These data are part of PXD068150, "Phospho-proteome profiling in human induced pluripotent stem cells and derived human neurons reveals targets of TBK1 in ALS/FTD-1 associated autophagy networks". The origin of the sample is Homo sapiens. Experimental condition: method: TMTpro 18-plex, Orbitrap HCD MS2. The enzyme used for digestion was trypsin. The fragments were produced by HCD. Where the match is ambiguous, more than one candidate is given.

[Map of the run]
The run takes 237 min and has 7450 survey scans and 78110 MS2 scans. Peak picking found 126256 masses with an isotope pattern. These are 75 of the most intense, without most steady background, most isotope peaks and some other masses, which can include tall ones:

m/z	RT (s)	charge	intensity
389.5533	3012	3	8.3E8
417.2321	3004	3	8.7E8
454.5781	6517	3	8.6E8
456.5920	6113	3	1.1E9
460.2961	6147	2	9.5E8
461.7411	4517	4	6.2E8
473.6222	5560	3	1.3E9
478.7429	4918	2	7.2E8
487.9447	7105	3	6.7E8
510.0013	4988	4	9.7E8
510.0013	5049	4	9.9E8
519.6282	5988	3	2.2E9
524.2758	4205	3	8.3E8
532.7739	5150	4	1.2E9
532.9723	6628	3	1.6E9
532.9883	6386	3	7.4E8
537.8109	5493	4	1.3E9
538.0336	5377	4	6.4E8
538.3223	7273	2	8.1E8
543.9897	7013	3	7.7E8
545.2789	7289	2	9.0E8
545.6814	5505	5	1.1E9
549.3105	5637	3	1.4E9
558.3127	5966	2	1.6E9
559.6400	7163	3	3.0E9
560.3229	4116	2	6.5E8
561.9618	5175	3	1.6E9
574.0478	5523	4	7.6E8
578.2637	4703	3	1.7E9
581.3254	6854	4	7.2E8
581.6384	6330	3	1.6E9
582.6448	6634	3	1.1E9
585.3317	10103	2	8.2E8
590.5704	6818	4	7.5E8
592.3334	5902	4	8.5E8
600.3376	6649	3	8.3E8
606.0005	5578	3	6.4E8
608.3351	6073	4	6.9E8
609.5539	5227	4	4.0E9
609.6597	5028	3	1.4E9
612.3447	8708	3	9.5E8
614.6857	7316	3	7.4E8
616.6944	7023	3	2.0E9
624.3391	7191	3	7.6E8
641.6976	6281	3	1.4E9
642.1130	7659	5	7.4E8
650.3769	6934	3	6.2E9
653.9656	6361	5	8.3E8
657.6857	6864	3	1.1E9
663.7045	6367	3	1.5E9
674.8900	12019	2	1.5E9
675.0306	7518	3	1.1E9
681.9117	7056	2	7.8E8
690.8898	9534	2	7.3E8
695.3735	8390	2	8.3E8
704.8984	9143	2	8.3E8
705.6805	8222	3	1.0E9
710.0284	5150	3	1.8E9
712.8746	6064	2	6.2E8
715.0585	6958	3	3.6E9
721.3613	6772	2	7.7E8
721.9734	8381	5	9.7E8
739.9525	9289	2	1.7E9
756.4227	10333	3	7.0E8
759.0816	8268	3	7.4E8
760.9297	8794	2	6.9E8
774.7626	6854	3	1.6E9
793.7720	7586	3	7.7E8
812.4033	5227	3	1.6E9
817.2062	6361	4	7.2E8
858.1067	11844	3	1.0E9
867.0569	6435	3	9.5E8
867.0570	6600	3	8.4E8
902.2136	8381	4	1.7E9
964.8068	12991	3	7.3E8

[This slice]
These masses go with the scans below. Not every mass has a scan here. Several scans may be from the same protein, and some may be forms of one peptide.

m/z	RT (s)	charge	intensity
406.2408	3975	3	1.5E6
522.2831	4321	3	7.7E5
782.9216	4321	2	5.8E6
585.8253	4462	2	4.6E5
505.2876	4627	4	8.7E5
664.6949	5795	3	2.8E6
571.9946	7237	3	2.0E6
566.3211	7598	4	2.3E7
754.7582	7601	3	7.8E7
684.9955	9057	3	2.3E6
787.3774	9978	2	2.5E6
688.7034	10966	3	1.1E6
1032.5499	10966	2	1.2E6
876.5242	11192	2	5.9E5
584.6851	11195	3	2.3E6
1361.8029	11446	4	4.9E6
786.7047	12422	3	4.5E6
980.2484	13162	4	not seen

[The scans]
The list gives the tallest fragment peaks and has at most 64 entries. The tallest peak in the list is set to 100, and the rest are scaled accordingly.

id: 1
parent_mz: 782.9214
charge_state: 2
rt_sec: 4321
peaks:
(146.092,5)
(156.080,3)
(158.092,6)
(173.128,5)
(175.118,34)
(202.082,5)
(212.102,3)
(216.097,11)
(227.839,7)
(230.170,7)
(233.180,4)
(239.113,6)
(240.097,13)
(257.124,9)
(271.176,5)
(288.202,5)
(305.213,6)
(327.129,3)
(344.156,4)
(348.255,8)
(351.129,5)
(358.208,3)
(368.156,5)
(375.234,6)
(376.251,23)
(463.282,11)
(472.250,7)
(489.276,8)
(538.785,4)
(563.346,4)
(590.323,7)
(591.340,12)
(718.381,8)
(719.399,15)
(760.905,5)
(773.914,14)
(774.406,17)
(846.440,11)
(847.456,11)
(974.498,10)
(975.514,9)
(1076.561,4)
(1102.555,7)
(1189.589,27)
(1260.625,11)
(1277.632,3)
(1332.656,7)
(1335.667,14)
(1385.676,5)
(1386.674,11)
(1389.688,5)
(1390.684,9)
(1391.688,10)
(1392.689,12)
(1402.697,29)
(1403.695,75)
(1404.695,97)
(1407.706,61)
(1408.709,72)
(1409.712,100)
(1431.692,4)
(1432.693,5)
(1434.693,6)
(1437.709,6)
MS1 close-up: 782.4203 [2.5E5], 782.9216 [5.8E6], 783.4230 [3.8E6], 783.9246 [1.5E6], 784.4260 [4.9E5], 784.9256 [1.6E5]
Assignment: (tmtpro)-ASQQQQTNSIR (secure)
Source protein: Nibrin (NBN, O60934)
Ion assignments:
y1-NH3: 158.092
y1: 175.118
y2-NH3: 271.176
y2: 288.202
tag ion: 305.213
internal-SQQ: 344.156
a1: 348.255
y3-NH3: 358.208
y3: 375.234
b1: 376.251
b2: 463.282
y4-NH3: 472.250
y4: 489.276
a3: 563.346
y5: 590.323
b3: 591.340
y6: 718.381
b4: 719.399
parent-H2O(2+): 773.914
parent-NH3(2+): 774.406
y7: 846.440
b5: 847.456
y8: 974.498
b6: 975.514
b7: 1076.561
y9: 1102.555
y10: 1189.589
b9: 1277.632

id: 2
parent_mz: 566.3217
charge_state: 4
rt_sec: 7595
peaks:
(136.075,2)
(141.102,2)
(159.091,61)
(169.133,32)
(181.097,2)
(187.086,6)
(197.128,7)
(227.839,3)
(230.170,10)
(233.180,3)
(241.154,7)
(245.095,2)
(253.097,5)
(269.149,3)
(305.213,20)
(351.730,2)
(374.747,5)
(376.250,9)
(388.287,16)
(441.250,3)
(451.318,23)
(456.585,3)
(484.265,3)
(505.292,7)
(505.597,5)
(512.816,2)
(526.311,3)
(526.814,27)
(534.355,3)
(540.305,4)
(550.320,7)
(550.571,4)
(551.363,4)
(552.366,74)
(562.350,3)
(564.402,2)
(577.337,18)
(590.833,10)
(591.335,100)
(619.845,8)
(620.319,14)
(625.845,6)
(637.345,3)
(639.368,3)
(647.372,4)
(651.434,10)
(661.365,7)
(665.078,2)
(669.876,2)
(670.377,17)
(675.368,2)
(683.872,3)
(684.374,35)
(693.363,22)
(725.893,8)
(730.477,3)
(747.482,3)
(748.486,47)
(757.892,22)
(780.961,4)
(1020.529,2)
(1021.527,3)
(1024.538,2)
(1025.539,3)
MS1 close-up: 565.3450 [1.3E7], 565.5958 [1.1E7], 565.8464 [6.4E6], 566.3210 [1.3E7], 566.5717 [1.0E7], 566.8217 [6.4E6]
Assignment: (tmtpro)-AEDK(tmtpro)EWM(ox)PVTK(tmtpro) (secure)
Source protein: Small ribosomal subunit protein uS5 (RPS2, P15880)
Ion assignments:
Imm-W: 159.091
internal-PV-CO: 169.133
internal-PV: 197.128
internal-M(ox)P: 245.095
tag ion: 305.213
y4(2+): 374.747
b1: 376.250
y1: 451.318
b2: 505.292
b4(2+): 526.814
y2-H2O: 534.355
parent-CH4SO(4+): 550.320
parent-CH4SO(4+) iso1: 550.571
y2: 552.366
internal-K(tmtpro)E: 562.350
b5(2+): 591.335
b3: 620.319
y3: 651.434
b6-H2O(2+): 675.368
b6(2+): 684.374
y4-H2O: 730.477
y4: 748.486
b7(2+): 757.892

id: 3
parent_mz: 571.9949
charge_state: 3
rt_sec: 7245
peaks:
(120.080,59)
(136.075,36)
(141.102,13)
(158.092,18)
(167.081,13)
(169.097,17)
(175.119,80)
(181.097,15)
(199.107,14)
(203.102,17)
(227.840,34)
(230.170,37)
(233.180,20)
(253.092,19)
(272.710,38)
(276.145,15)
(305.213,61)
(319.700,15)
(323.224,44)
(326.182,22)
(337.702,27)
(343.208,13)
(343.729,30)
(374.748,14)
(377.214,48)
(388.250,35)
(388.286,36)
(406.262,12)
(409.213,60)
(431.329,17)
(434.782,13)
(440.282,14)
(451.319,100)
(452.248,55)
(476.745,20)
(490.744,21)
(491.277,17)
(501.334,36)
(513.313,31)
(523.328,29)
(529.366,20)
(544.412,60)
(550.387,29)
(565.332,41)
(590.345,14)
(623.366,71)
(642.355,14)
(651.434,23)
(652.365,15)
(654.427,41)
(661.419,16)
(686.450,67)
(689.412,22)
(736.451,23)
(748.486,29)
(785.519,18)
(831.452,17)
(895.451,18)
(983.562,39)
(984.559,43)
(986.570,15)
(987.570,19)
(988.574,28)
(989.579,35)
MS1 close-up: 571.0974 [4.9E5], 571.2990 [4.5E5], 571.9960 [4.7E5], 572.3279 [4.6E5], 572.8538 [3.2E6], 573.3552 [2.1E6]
Assignment: (tmtpro)-M(ox)LSQDAPTVK(tmtpro) (secure)
Source protein: Nibrin (NBN, O60934)
Ion assignments:
tag ion: 305.213
y4(2+): 374.748
y1: 451.319
b1: 452.248
b2-CH4SO: 501.334
y2: 550.387
b2: 565.332
y3: 651.434
b3: 652.365
y4: 748.486
b5-CH4SO: 831.452
b5: 895.451
Probably co-isolated: (tmtpro)-ADVVLPAR/2 at m/z 572.85, with y1 175.119, y3 343.208, b2 491.277, b3 590.345, y6 654.427, b4 689.412

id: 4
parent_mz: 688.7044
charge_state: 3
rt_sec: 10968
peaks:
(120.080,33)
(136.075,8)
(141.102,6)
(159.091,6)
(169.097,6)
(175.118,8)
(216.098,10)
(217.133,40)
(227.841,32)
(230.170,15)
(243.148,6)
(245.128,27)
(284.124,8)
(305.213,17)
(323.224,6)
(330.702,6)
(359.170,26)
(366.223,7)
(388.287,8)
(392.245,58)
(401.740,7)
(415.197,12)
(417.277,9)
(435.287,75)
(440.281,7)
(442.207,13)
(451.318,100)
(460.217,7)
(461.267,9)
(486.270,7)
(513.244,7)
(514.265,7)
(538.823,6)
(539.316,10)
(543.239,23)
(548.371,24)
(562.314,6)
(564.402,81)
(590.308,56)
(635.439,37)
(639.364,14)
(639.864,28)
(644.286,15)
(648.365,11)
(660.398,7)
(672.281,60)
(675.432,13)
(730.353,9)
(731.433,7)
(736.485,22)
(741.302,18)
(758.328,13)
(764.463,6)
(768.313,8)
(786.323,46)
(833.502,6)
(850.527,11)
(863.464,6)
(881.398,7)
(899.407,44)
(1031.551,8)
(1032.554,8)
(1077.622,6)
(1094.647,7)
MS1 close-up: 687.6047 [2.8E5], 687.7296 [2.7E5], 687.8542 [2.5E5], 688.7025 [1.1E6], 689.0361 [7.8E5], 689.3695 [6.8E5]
Assignment: (tmtpro)-SC(triox)ENLAPFNTALK(tmtpro) (probable)
Source protein: Aminoacyl tRNA synthase complex-interacting multifunctional protein 2 (AIMP2, Q13155)
Ion assignments:
Imm-F: 120.080
internal-AP-CO: 141.102
internal-AP: 169.097
internal-NT: 216.098
internal-PF-CO: 217.133
internal-PF: 245.128
tag ion: 305.213
internal-PFN: 359.170
b1: 392.245
y1: 451.318
internal-PFNT: 460.217
y7-H2O(2+): 538.823
y7-NH3(2+): 539.316
b2: 543.239
y2: 564.402
y3: 635.439
a3: 644.286
b3: 672.281
y4: 736.485
a4: 758.328
b4-H2O: 768.313
b4: 786.323
y5-NH3: 833.502
y5: 850.527
b5-H2O: 881.398
b5: 899.407
y7-NH3: 1077.622
y7: 1094.647

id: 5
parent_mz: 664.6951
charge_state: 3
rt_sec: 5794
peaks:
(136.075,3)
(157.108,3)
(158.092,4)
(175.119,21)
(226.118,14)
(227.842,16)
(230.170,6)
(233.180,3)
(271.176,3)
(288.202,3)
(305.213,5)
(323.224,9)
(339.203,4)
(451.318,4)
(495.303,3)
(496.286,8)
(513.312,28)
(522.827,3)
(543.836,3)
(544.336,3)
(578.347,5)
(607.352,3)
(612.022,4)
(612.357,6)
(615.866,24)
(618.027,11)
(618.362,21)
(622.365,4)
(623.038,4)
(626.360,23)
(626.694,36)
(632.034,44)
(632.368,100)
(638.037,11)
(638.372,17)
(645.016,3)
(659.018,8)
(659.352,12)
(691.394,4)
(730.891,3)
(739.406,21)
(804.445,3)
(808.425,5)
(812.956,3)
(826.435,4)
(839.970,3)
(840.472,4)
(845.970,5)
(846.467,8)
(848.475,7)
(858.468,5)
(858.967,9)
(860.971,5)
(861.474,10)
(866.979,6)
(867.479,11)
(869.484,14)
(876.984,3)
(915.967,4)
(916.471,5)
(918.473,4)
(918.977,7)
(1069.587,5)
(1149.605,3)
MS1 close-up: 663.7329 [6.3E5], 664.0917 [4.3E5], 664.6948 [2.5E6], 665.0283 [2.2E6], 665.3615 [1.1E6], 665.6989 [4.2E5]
Assignment: (tmtpro)-LTARPSRS(ph)PEPQIR (favoured) / (tmtpro)-LT(ph)ARPSRSPEPQIR (outside chance) / (tmtpro)-LTARPS(ph)RSPEPQIR (outside chance)
The fragments leave the site open.
Source protein: Protein ALEX (GNAS, P84996)
Ion assignments (best match):
y1-H2O: 157.108
y1-NH3: 158.092
y1: 175.119
y2-NH3: 271.176
y2: 288.202
tag ion: 305.213
internal-PQI: 339.203
y4-H2O: 495.303
y4-NH3: 496.286
y4: 513.312
b7(2+): 543.836
b7(2+) iso1: 544.336
b8-H3PO4(2+): 578.347
parent-H3PO4(3+): 632.034
parent-NH3(3+): 659.018
parent-NH3(3+) iso1: 659.352
b10-H3PO4(2+): 691.394
y6: 739.406
y7-H3PO4: 808.425

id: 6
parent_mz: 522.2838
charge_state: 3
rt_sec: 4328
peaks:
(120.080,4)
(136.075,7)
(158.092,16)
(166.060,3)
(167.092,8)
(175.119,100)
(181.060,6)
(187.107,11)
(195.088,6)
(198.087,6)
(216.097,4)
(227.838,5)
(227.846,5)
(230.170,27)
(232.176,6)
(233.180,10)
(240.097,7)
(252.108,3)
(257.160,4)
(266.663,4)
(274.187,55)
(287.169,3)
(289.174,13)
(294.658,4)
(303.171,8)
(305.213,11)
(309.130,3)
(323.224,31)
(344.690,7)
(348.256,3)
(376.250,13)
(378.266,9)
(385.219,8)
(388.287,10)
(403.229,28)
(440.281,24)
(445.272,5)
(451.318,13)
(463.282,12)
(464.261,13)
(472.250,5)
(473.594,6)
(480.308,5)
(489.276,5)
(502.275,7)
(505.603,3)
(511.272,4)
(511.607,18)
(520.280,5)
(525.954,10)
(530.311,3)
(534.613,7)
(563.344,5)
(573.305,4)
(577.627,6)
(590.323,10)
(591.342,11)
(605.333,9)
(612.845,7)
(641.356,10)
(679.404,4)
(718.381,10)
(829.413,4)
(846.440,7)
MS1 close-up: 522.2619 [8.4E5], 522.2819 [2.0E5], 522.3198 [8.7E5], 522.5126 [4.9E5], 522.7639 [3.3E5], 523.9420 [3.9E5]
The same neutral mass as scan 1, in a different charge state and at about the same time. Recurring here: scan 1's b1, b2, b3, y1, y4, y5, y6 and y7.
Assignment: (tmtpro)-ASQQQQTNSIR (secure)
Source protein: Nibrin (NBN, O60934)
Ion assignments:
y1-NH3: 158.092
y1: 175.119
tag ion: 305.213
a1: 348.256
b1: 376.250
b2-H2O: 445.272
b2: 463.282
y4-NH3: 472.250
y4: 489.276
a3: 563.344
y5: 590.323
b3: 591.342
y6: 718.381
y7-NH3: 829.413
y7: 846.440

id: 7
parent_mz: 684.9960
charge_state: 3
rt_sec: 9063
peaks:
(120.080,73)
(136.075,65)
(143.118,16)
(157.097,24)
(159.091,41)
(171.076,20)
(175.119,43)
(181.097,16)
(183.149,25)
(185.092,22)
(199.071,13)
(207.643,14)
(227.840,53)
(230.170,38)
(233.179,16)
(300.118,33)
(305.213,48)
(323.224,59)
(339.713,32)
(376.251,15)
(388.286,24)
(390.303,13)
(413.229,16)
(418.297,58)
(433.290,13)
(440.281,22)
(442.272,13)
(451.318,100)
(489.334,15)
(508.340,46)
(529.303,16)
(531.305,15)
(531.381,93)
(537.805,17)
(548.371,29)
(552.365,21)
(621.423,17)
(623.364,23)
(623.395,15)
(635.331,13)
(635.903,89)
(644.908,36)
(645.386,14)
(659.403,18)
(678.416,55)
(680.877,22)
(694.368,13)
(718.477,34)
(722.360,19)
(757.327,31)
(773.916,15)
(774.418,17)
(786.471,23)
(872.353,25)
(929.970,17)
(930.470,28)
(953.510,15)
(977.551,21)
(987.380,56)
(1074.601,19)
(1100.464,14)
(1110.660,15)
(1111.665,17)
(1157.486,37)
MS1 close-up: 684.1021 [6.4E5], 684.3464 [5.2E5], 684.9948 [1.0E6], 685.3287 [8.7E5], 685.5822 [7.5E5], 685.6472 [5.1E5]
Assignment: (tmtpro)-LLM(ox)M(ox)AGIDDC(cam)YTSAR (secure)
Source protein: Small ribosomal subunit protein uS5 (RPS2, P15880)
Ion assignments:
Imm-Y: 136.075
y1: 175.119
tag ion: 305.213
a1: 390.303
b1: 418.297
b2: 531.381
b3: 678.416
y6: 757.327
y7: 872.353
b6: 953.510
y8: 987.380
y9: 1100.464
y10: 1157.486

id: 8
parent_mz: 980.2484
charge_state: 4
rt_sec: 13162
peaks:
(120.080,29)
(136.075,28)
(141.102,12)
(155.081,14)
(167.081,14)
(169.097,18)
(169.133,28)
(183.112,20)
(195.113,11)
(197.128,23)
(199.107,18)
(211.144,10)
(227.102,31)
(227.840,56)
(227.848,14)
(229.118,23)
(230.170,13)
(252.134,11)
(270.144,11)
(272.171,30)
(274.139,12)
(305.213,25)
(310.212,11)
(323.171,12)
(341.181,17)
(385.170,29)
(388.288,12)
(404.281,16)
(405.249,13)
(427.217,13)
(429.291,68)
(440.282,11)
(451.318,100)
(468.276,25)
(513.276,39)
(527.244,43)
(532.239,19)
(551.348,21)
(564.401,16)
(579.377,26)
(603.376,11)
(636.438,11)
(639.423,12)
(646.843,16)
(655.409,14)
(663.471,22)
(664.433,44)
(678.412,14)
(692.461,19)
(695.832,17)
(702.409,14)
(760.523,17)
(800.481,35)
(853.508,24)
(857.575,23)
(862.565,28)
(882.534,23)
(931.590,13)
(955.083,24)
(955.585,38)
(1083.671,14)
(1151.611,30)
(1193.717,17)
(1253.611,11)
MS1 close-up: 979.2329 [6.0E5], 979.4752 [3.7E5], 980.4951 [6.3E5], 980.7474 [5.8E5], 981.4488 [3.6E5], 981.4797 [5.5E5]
Assignment: (tmtpro)-YPLC(cam)SADAAVSTT(ph)PPGS(ph)PPPPPPLPEPPVLK(tmtpro) (outside chance) / (tmtpro)-YPLC(cam)SADAAVS(ph)TTPPGS(ph)PPPPPPLPEPPVLK(tmtpro) (outside chance) / (tmtpro)-YPLC(cam)SADAAVS(ph)TT(ph)PPGSPPPPPPLPEPPVLK(tmtpro) (outside chance) / (tmtpro)-YPLC(cam)SADAAVST(ph)TPPGS(ph)PPPPPPLPEPPVLK(tmtpro) (outside chance)
The fragments leave the site open.
Source protein: Death-inducer obliterator 1 (DIDO1, Q9BTC0), if the peptide is right
Ion assignments (best match):
Imm-Y: 136.075
internal-PPG: 252.134
tag ion: 305.213
internal-PVL: 310.212
internal-PPPL: 405.249
y5(2+): 429.291
a1: 440.282
y1: 451.318
b1: 468.276
y2: 564.401
y3: 663.471
b3: 678.412
y4: 760.523
y5: 857.575
y7: 1083.671
b9: 1253.611

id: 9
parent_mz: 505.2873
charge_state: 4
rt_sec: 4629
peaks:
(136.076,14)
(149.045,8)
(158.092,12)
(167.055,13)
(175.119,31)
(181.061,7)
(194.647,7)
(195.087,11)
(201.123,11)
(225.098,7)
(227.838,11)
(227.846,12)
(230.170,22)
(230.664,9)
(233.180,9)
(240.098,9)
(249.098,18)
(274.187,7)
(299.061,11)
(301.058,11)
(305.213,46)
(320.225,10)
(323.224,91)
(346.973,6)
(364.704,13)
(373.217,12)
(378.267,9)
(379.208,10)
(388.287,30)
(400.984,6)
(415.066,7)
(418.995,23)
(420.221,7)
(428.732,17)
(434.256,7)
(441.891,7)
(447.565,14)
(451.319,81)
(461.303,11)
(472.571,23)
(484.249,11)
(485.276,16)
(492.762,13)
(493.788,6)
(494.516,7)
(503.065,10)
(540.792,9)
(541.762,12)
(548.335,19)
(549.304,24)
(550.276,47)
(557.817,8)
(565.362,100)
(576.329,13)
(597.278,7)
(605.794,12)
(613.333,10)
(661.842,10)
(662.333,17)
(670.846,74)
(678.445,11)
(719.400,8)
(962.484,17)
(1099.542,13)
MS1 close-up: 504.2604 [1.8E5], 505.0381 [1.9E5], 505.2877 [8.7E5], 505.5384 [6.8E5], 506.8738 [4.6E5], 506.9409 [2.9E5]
Assignment: (tmtpro)-LQHGTQQQDLNK(tmtpro) (secure)
Source protein: Telomeric repeat-binding factor 1 (TERF1, P54274)
Ion assignments:
tag ion: 305.213
y1: 451.319
b6(2+): 485.276
b7-NH3(2+): 540.792
y2-NH3: 548.335
b7(2+): 549.304
y2: 565.362
b8(2+): 613.333
b9-H2O(2+): 661.842
b9-NH3(2+): 662.333
b9(2+): 670.846
y3: 678.445

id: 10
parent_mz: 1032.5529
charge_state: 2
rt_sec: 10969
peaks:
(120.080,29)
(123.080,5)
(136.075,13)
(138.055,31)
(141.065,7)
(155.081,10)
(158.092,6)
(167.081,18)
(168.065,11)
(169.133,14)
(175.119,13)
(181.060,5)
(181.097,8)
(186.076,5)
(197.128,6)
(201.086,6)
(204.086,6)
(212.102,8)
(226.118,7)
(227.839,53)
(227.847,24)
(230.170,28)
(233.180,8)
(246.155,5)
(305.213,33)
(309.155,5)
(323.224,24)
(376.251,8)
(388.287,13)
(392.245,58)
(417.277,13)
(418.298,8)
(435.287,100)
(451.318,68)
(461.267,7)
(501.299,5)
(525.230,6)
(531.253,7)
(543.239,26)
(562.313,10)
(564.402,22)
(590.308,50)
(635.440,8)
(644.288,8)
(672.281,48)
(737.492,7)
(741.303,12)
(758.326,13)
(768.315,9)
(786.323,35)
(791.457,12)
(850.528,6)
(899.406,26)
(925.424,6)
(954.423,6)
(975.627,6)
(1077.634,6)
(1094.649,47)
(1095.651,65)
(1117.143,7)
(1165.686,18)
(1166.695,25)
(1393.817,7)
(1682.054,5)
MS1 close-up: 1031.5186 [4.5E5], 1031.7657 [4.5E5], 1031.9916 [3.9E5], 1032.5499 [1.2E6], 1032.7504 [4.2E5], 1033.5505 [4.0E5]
Same neutral mass as scan 4, at another charge and at about the same time. The peaks in common include scan 4's b3, b4, b5, y1, y2, y3, y5 and y7.
Assignment: (tmtpro)-SC(triox)ENLAPFNTALK(tmtpro) (probable)
Source protein: Aminoacyl tRNA synthase complex-interacting multifunctional protein 2 (AIMP2, Q13155)
Ion assignments:
Imm-F: 120.080
tag ion: 305.213
b1: 392.245
y1: 451.318
b2-H2O: 525.230
internal-PFNTA: 531.253
b2: 543.239
y2: 564.402
y3: 635.440
a3: 644.288
b3: 672.281
a4: 758.326
b4-H2O: 768.315
b4: 786.323
y5: 850.528
b5: 899.406
y7: 1094.649
y8: 1165.686
y8 iso1: 1166.695

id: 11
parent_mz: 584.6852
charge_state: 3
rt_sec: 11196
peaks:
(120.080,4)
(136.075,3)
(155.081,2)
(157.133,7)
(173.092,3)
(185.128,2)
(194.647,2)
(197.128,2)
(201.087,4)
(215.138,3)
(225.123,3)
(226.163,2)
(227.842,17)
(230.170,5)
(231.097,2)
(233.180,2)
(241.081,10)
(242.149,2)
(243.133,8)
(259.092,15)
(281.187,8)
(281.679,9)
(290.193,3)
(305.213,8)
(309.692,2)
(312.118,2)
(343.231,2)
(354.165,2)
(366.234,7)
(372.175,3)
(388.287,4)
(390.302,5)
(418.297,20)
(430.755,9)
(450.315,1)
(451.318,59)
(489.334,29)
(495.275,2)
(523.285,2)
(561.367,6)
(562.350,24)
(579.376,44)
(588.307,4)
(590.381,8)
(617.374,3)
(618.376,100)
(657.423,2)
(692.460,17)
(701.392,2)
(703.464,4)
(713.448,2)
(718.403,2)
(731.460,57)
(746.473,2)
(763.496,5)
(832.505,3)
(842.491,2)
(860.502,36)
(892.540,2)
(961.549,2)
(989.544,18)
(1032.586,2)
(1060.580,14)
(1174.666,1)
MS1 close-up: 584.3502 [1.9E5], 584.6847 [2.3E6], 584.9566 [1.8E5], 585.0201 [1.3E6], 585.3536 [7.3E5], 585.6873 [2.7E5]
Assignment: (tmtpro)-LAELEEALQK(tmtpro) (secure)
Source protein: Keratin, type II cytoskeletal 5 (KRT5, P13647) (or a close relative), a common contaminant
Ion assignments:
internal-AL-CO: 157.133
internal-AE-CO: 173.092
internal-AL: 185.128
internal-AE: 201.087
internal-EL-CO: 215.138
internal-EL-H2O: 225.123
y1(2+): 226.163
internal-EE-CO: 231.097
internal-EE-H2O: 241.081
internal-LQ: 242.149
internal-EL: 243.133
internal-EE: 259.092
y2-NH3(2+): 281.679
y2(2+): 290.193
tag ion: 305.213
internal-ELE-H2O: 354.165
internal-ELE: 372.175
a1: 390.302
b1: 418.297
y1: 451.318
b2: 489.334
y2-H2O: 561.367
y2-NH3: 562.350
y2: 579.376
a3: 590.381
b3: 618.376
y3: 692.460
a4: 703.464
b4-H2O: 713.448
b4: 731.460
y4-NH3: 746.473
y4: 763.496
a5: 832.505
b5-H2O: 842.491
b5: 860.502
y5: 892.540
a6: 961.549
b6: 989.544
a7: 1032.586
b7: 1060.580

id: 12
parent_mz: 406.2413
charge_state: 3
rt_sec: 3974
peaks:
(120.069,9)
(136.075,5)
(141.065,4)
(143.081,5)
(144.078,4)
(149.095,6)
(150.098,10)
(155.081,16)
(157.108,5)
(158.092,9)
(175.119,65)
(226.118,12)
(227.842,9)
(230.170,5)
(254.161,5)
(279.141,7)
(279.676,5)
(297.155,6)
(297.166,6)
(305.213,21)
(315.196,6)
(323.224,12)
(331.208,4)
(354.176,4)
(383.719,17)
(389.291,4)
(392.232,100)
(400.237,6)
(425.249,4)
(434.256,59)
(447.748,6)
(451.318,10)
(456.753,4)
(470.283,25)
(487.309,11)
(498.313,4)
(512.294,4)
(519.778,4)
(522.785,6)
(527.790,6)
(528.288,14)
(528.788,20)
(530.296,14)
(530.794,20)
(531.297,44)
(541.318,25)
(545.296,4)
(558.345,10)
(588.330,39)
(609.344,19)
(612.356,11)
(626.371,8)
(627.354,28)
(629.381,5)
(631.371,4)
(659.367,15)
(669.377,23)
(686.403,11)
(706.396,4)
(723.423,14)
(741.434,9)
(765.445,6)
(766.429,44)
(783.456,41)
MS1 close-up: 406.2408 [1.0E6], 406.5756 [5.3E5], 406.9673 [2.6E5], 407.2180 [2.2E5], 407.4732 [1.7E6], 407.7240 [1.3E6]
Assignment: (tmtpro)-EPGAAGVRR (secure)
Source protein: Nucleolar complex protein 4 homolog (NOC4L, Q9BVI4)
Ion assignments:
internal-AA: 143.081
internal-PG: 155.081
y1-H2O: 157.108
y1-NH3: 158.092
y1: 175.119
internal-PGA: 226.118
y5(2+): 279.676
internal-PGAA: 297.155
tag ion: 305.213
y6(2+): 315.196
internal-PGAAG: 354.176
y8-NH3(2+): 383.719
y8(2+): 392.232
parent-H2O(3+): 400.237
b1: 434.256
y4-NH3: 470.283
y4: 487.309
y5-NH3: 541.318
y5: 558.345
b3: 588.330
y6-NH3: 612.356
y6: 629.381
a4: 631.371
b4: 659.367
y7-NH3: 669.377
y7: 686.403
y8-NH3: 766.429
y8: 783.456

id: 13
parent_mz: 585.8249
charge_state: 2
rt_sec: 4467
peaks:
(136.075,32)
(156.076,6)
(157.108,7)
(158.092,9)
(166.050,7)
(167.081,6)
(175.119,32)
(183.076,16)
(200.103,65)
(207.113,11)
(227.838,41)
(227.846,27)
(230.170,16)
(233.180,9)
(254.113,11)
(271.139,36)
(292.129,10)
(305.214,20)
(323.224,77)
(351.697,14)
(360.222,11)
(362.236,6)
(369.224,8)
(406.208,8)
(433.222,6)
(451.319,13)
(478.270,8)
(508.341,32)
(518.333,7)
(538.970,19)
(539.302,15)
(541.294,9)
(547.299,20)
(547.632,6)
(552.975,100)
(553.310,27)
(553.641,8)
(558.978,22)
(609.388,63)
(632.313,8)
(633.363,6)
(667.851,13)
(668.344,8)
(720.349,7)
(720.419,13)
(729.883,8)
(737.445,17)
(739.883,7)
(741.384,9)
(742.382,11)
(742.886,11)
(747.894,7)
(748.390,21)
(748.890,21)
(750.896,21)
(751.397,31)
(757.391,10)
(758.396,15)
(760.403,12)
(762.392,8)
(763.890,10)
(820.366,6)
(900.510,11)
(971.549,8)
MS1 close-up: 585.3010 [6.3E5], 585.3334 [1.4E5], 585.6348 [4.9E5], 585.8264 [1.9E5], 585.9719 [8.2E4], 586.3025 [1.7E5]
Assignment: no reliable match

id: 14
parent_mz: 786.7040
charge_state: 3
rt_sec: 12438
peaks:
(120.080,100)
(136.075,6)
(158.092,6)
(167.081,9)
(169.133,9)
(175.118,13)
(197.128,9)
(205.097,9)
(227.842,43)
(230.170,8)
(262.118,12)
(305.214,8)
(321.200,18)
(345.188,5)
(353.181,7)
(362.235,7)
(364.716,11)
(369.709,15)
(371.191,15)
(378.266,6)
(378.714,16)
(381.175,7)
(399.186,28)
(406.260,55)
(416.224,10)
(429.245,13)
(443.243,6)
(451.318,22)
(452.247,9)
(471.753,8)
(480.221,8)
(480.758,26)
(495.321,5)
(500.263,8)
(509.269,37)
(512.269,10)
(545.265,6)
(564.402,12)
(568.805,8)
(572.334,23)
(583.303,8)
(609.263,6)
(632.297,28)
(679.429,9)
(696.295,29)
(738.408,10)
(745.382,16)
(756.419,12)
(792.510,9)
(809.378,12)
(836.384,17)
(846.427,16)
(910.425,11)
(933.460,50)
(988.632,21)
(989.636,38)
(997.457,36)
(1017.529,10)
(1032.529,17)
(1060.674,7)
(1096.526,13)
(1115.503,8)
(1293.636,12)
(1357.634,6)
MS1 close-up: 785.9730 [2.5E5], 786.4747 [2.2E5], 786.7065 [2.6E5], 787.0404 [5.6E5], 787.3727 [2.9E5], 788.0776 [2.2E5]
Assignment: (tmtpro)-TPS(ph)PSFGGFVSTLSEASM(ox)R (secure)
Source protein: Mitogen-activated protein kinase kinase kinase 12 (MAP3K12, Q12852)
Ion assignments:
Imm-F: 120.080
y1-NH3: 158.092
y1: 175.118
y3(2+): 205.097
internal-FGG: 262.118
tag ion: 305.214
y3-CH4SO: 345.188
a1: 378.266
b1: 406.260
y4-CH4SO: 416.224
y4: 480.221
y5-CH4SO: 545.265
b3-H3PO4: 572.334
y5: 609.263
y6-CH4SO: 632.297
y6: 696.295
y7-CH4SO: 745.382
b5-H3PO4: 756.419
y7: 809.378
b5-H2O: 836.384
y8-CH4SO: 846.427
y8: 910.425
y9-CH4SO: 933.460
y9: 997.457
b8-H3PO4: 1017.529
y10-CH4SO: 1032.529
y10: 1096.526
b8: 1115.503
y13-CH4SO: 1293.636
y13: 1357.634

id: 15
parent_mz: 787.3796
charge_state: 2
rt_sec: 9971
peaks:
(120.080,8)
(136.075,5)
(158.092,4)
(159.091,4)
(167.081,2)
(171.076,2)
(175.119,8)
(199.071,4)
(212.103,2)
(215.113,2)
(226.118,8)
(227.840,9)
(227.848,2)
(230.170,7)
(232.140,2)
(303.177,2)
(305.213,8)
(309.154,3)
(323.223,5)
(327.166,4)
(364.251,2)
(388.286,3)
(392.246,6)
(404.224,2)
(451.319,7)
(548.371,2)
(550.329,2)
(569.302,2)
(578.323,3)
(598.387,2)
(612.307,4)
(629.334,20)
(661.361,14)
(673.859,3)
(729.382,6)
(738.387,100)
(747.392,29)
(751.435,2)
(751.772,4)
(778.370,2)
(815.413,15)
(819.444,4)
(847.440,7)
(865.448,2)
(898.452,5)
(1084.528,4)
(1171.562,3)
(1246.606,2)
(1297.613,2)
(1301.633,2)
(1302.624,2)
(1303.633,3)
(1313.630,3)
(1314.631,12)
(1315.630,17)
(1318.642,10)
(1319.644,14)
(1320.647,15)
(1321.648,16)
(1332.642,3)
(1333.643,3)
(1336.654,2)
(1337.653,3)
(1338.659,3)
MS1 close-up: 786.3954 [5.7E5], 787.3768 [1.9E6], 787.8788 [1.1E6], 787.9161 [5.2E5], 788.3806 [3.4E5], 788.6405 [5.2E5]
Assignment: (tmtpro)-SWT(ph)WPQTAGR (secure)
Source protein: Small ribosomal subunit protein uS11m (MRPS11, P82912)
Ion assignments:
y1-NH3: 158.092
Imm-W: 159.091
y1: 175.119
y2-NH3: 215.113
internal-PQ: 226.118
y2: 232.140
y3: 303.177
tag ion: 305.213
internal-PQT-H2O: 309.154
internal-PQT: 327.166
a1: 364.251
b1: 392.246
y4: 404.224
a2: 550.329
b2: 578.323
y6-NH3: 612.307
y6: 629.334
b3-H3PO4: 661.361
parent-H3PO4(2+): 738.387
parent-H2O(2+): 778.370
y7: 815.413
b4-H3PO4: 847.440
y8-H3PO4: 898.452
y9-H3PO4: 1084.528

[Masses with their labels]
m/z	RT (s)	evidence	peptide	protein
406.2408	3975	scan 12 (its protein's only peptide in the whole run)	(tmtpro)-EPGAAGVRR	NOC4L (rests on one peptide)
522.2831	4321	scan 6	(tmtpro)-ASQQQQTNSIR	NBN
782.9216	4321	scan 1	(tmtpro)-ASQQQQTNSIR	NBN
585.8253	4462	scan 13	unknown	-
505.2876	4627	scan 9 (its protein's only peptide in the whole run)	(tmtpro)-LQHGTQQQDLNK(tmtpro)	TERF1 (rests on one peptide)
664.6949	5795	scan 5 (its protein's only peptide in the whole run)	(tmtpro)-LTARPSRS(ph)PEPQIR (site uncertain)	GNAS (rests on one peptide)
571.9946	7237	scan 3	(tmtpro)-M(ox)LSQDAPTVK(tmtpro)	NBN
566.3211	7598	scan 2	(tmtpro)-AEDK(tmtpro)EWM(ox)PVTK(tmtpro)	RPS2
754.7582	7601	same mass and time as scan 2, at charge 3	(tmtpro)-AEDK(tmtpro)EWM(ox)PVTK(tmtpro)	RPS2
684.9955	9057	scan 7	(tmtpro)-LLM(ox)M(ox)AGIDDC(cam)YTSAR	RPS2
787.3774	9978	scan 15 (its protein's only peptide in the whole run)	(tmtpro)-SWT(ph)WPQTAGR	MRPS11 (rests on one peptide)
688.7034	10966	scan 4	(tmtpro)-SC(triox)ENLAPFNTALK(tmtpro)	AIMP2
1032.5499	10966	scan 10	(tmtpro)-SC(triox)ENLAPFNTALK(tmtpro)	AIMP2
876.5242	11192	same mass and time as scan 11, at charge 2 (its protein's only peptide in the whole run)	(tmtpro)-LAELEEALQK(tmtpro)	KRT5 (or a close relative), a contaminant (rests on one peptide)
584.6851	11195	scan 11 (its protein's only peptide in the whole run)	(tmtpro)-LAELEEALQK(tmtpro)	KRT5 (or a close relative), a contaminant (rests on one peptide)
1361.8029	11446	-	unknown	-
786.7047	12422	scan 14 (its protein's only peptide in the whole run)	(tmtpro)-TPS(ph)PSFGGFVSTLSEASM(ox)R	MAP3K12 (rests on one peptide)
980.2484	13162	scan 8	(tmtpro)-YPLC(cam)SADAAVSTT(ph)PPGS(ph)PPPPPPLPEPPVLK(tmtpro) (only a guess)	DIDO1, if the peptide is right

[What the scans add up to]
- Scans 1, 3 and 6: 2 peptides of Nibrin (NBN, O60934). These scans cover residues 395-404 and 446-456 of its 754 residues.
- Scans 2 and 7: 2 peptides of Small ribosomal subunit protein uS5 (RPS2, P15880). These scans cover residues 55-65 and 213-227 of its 293 residues.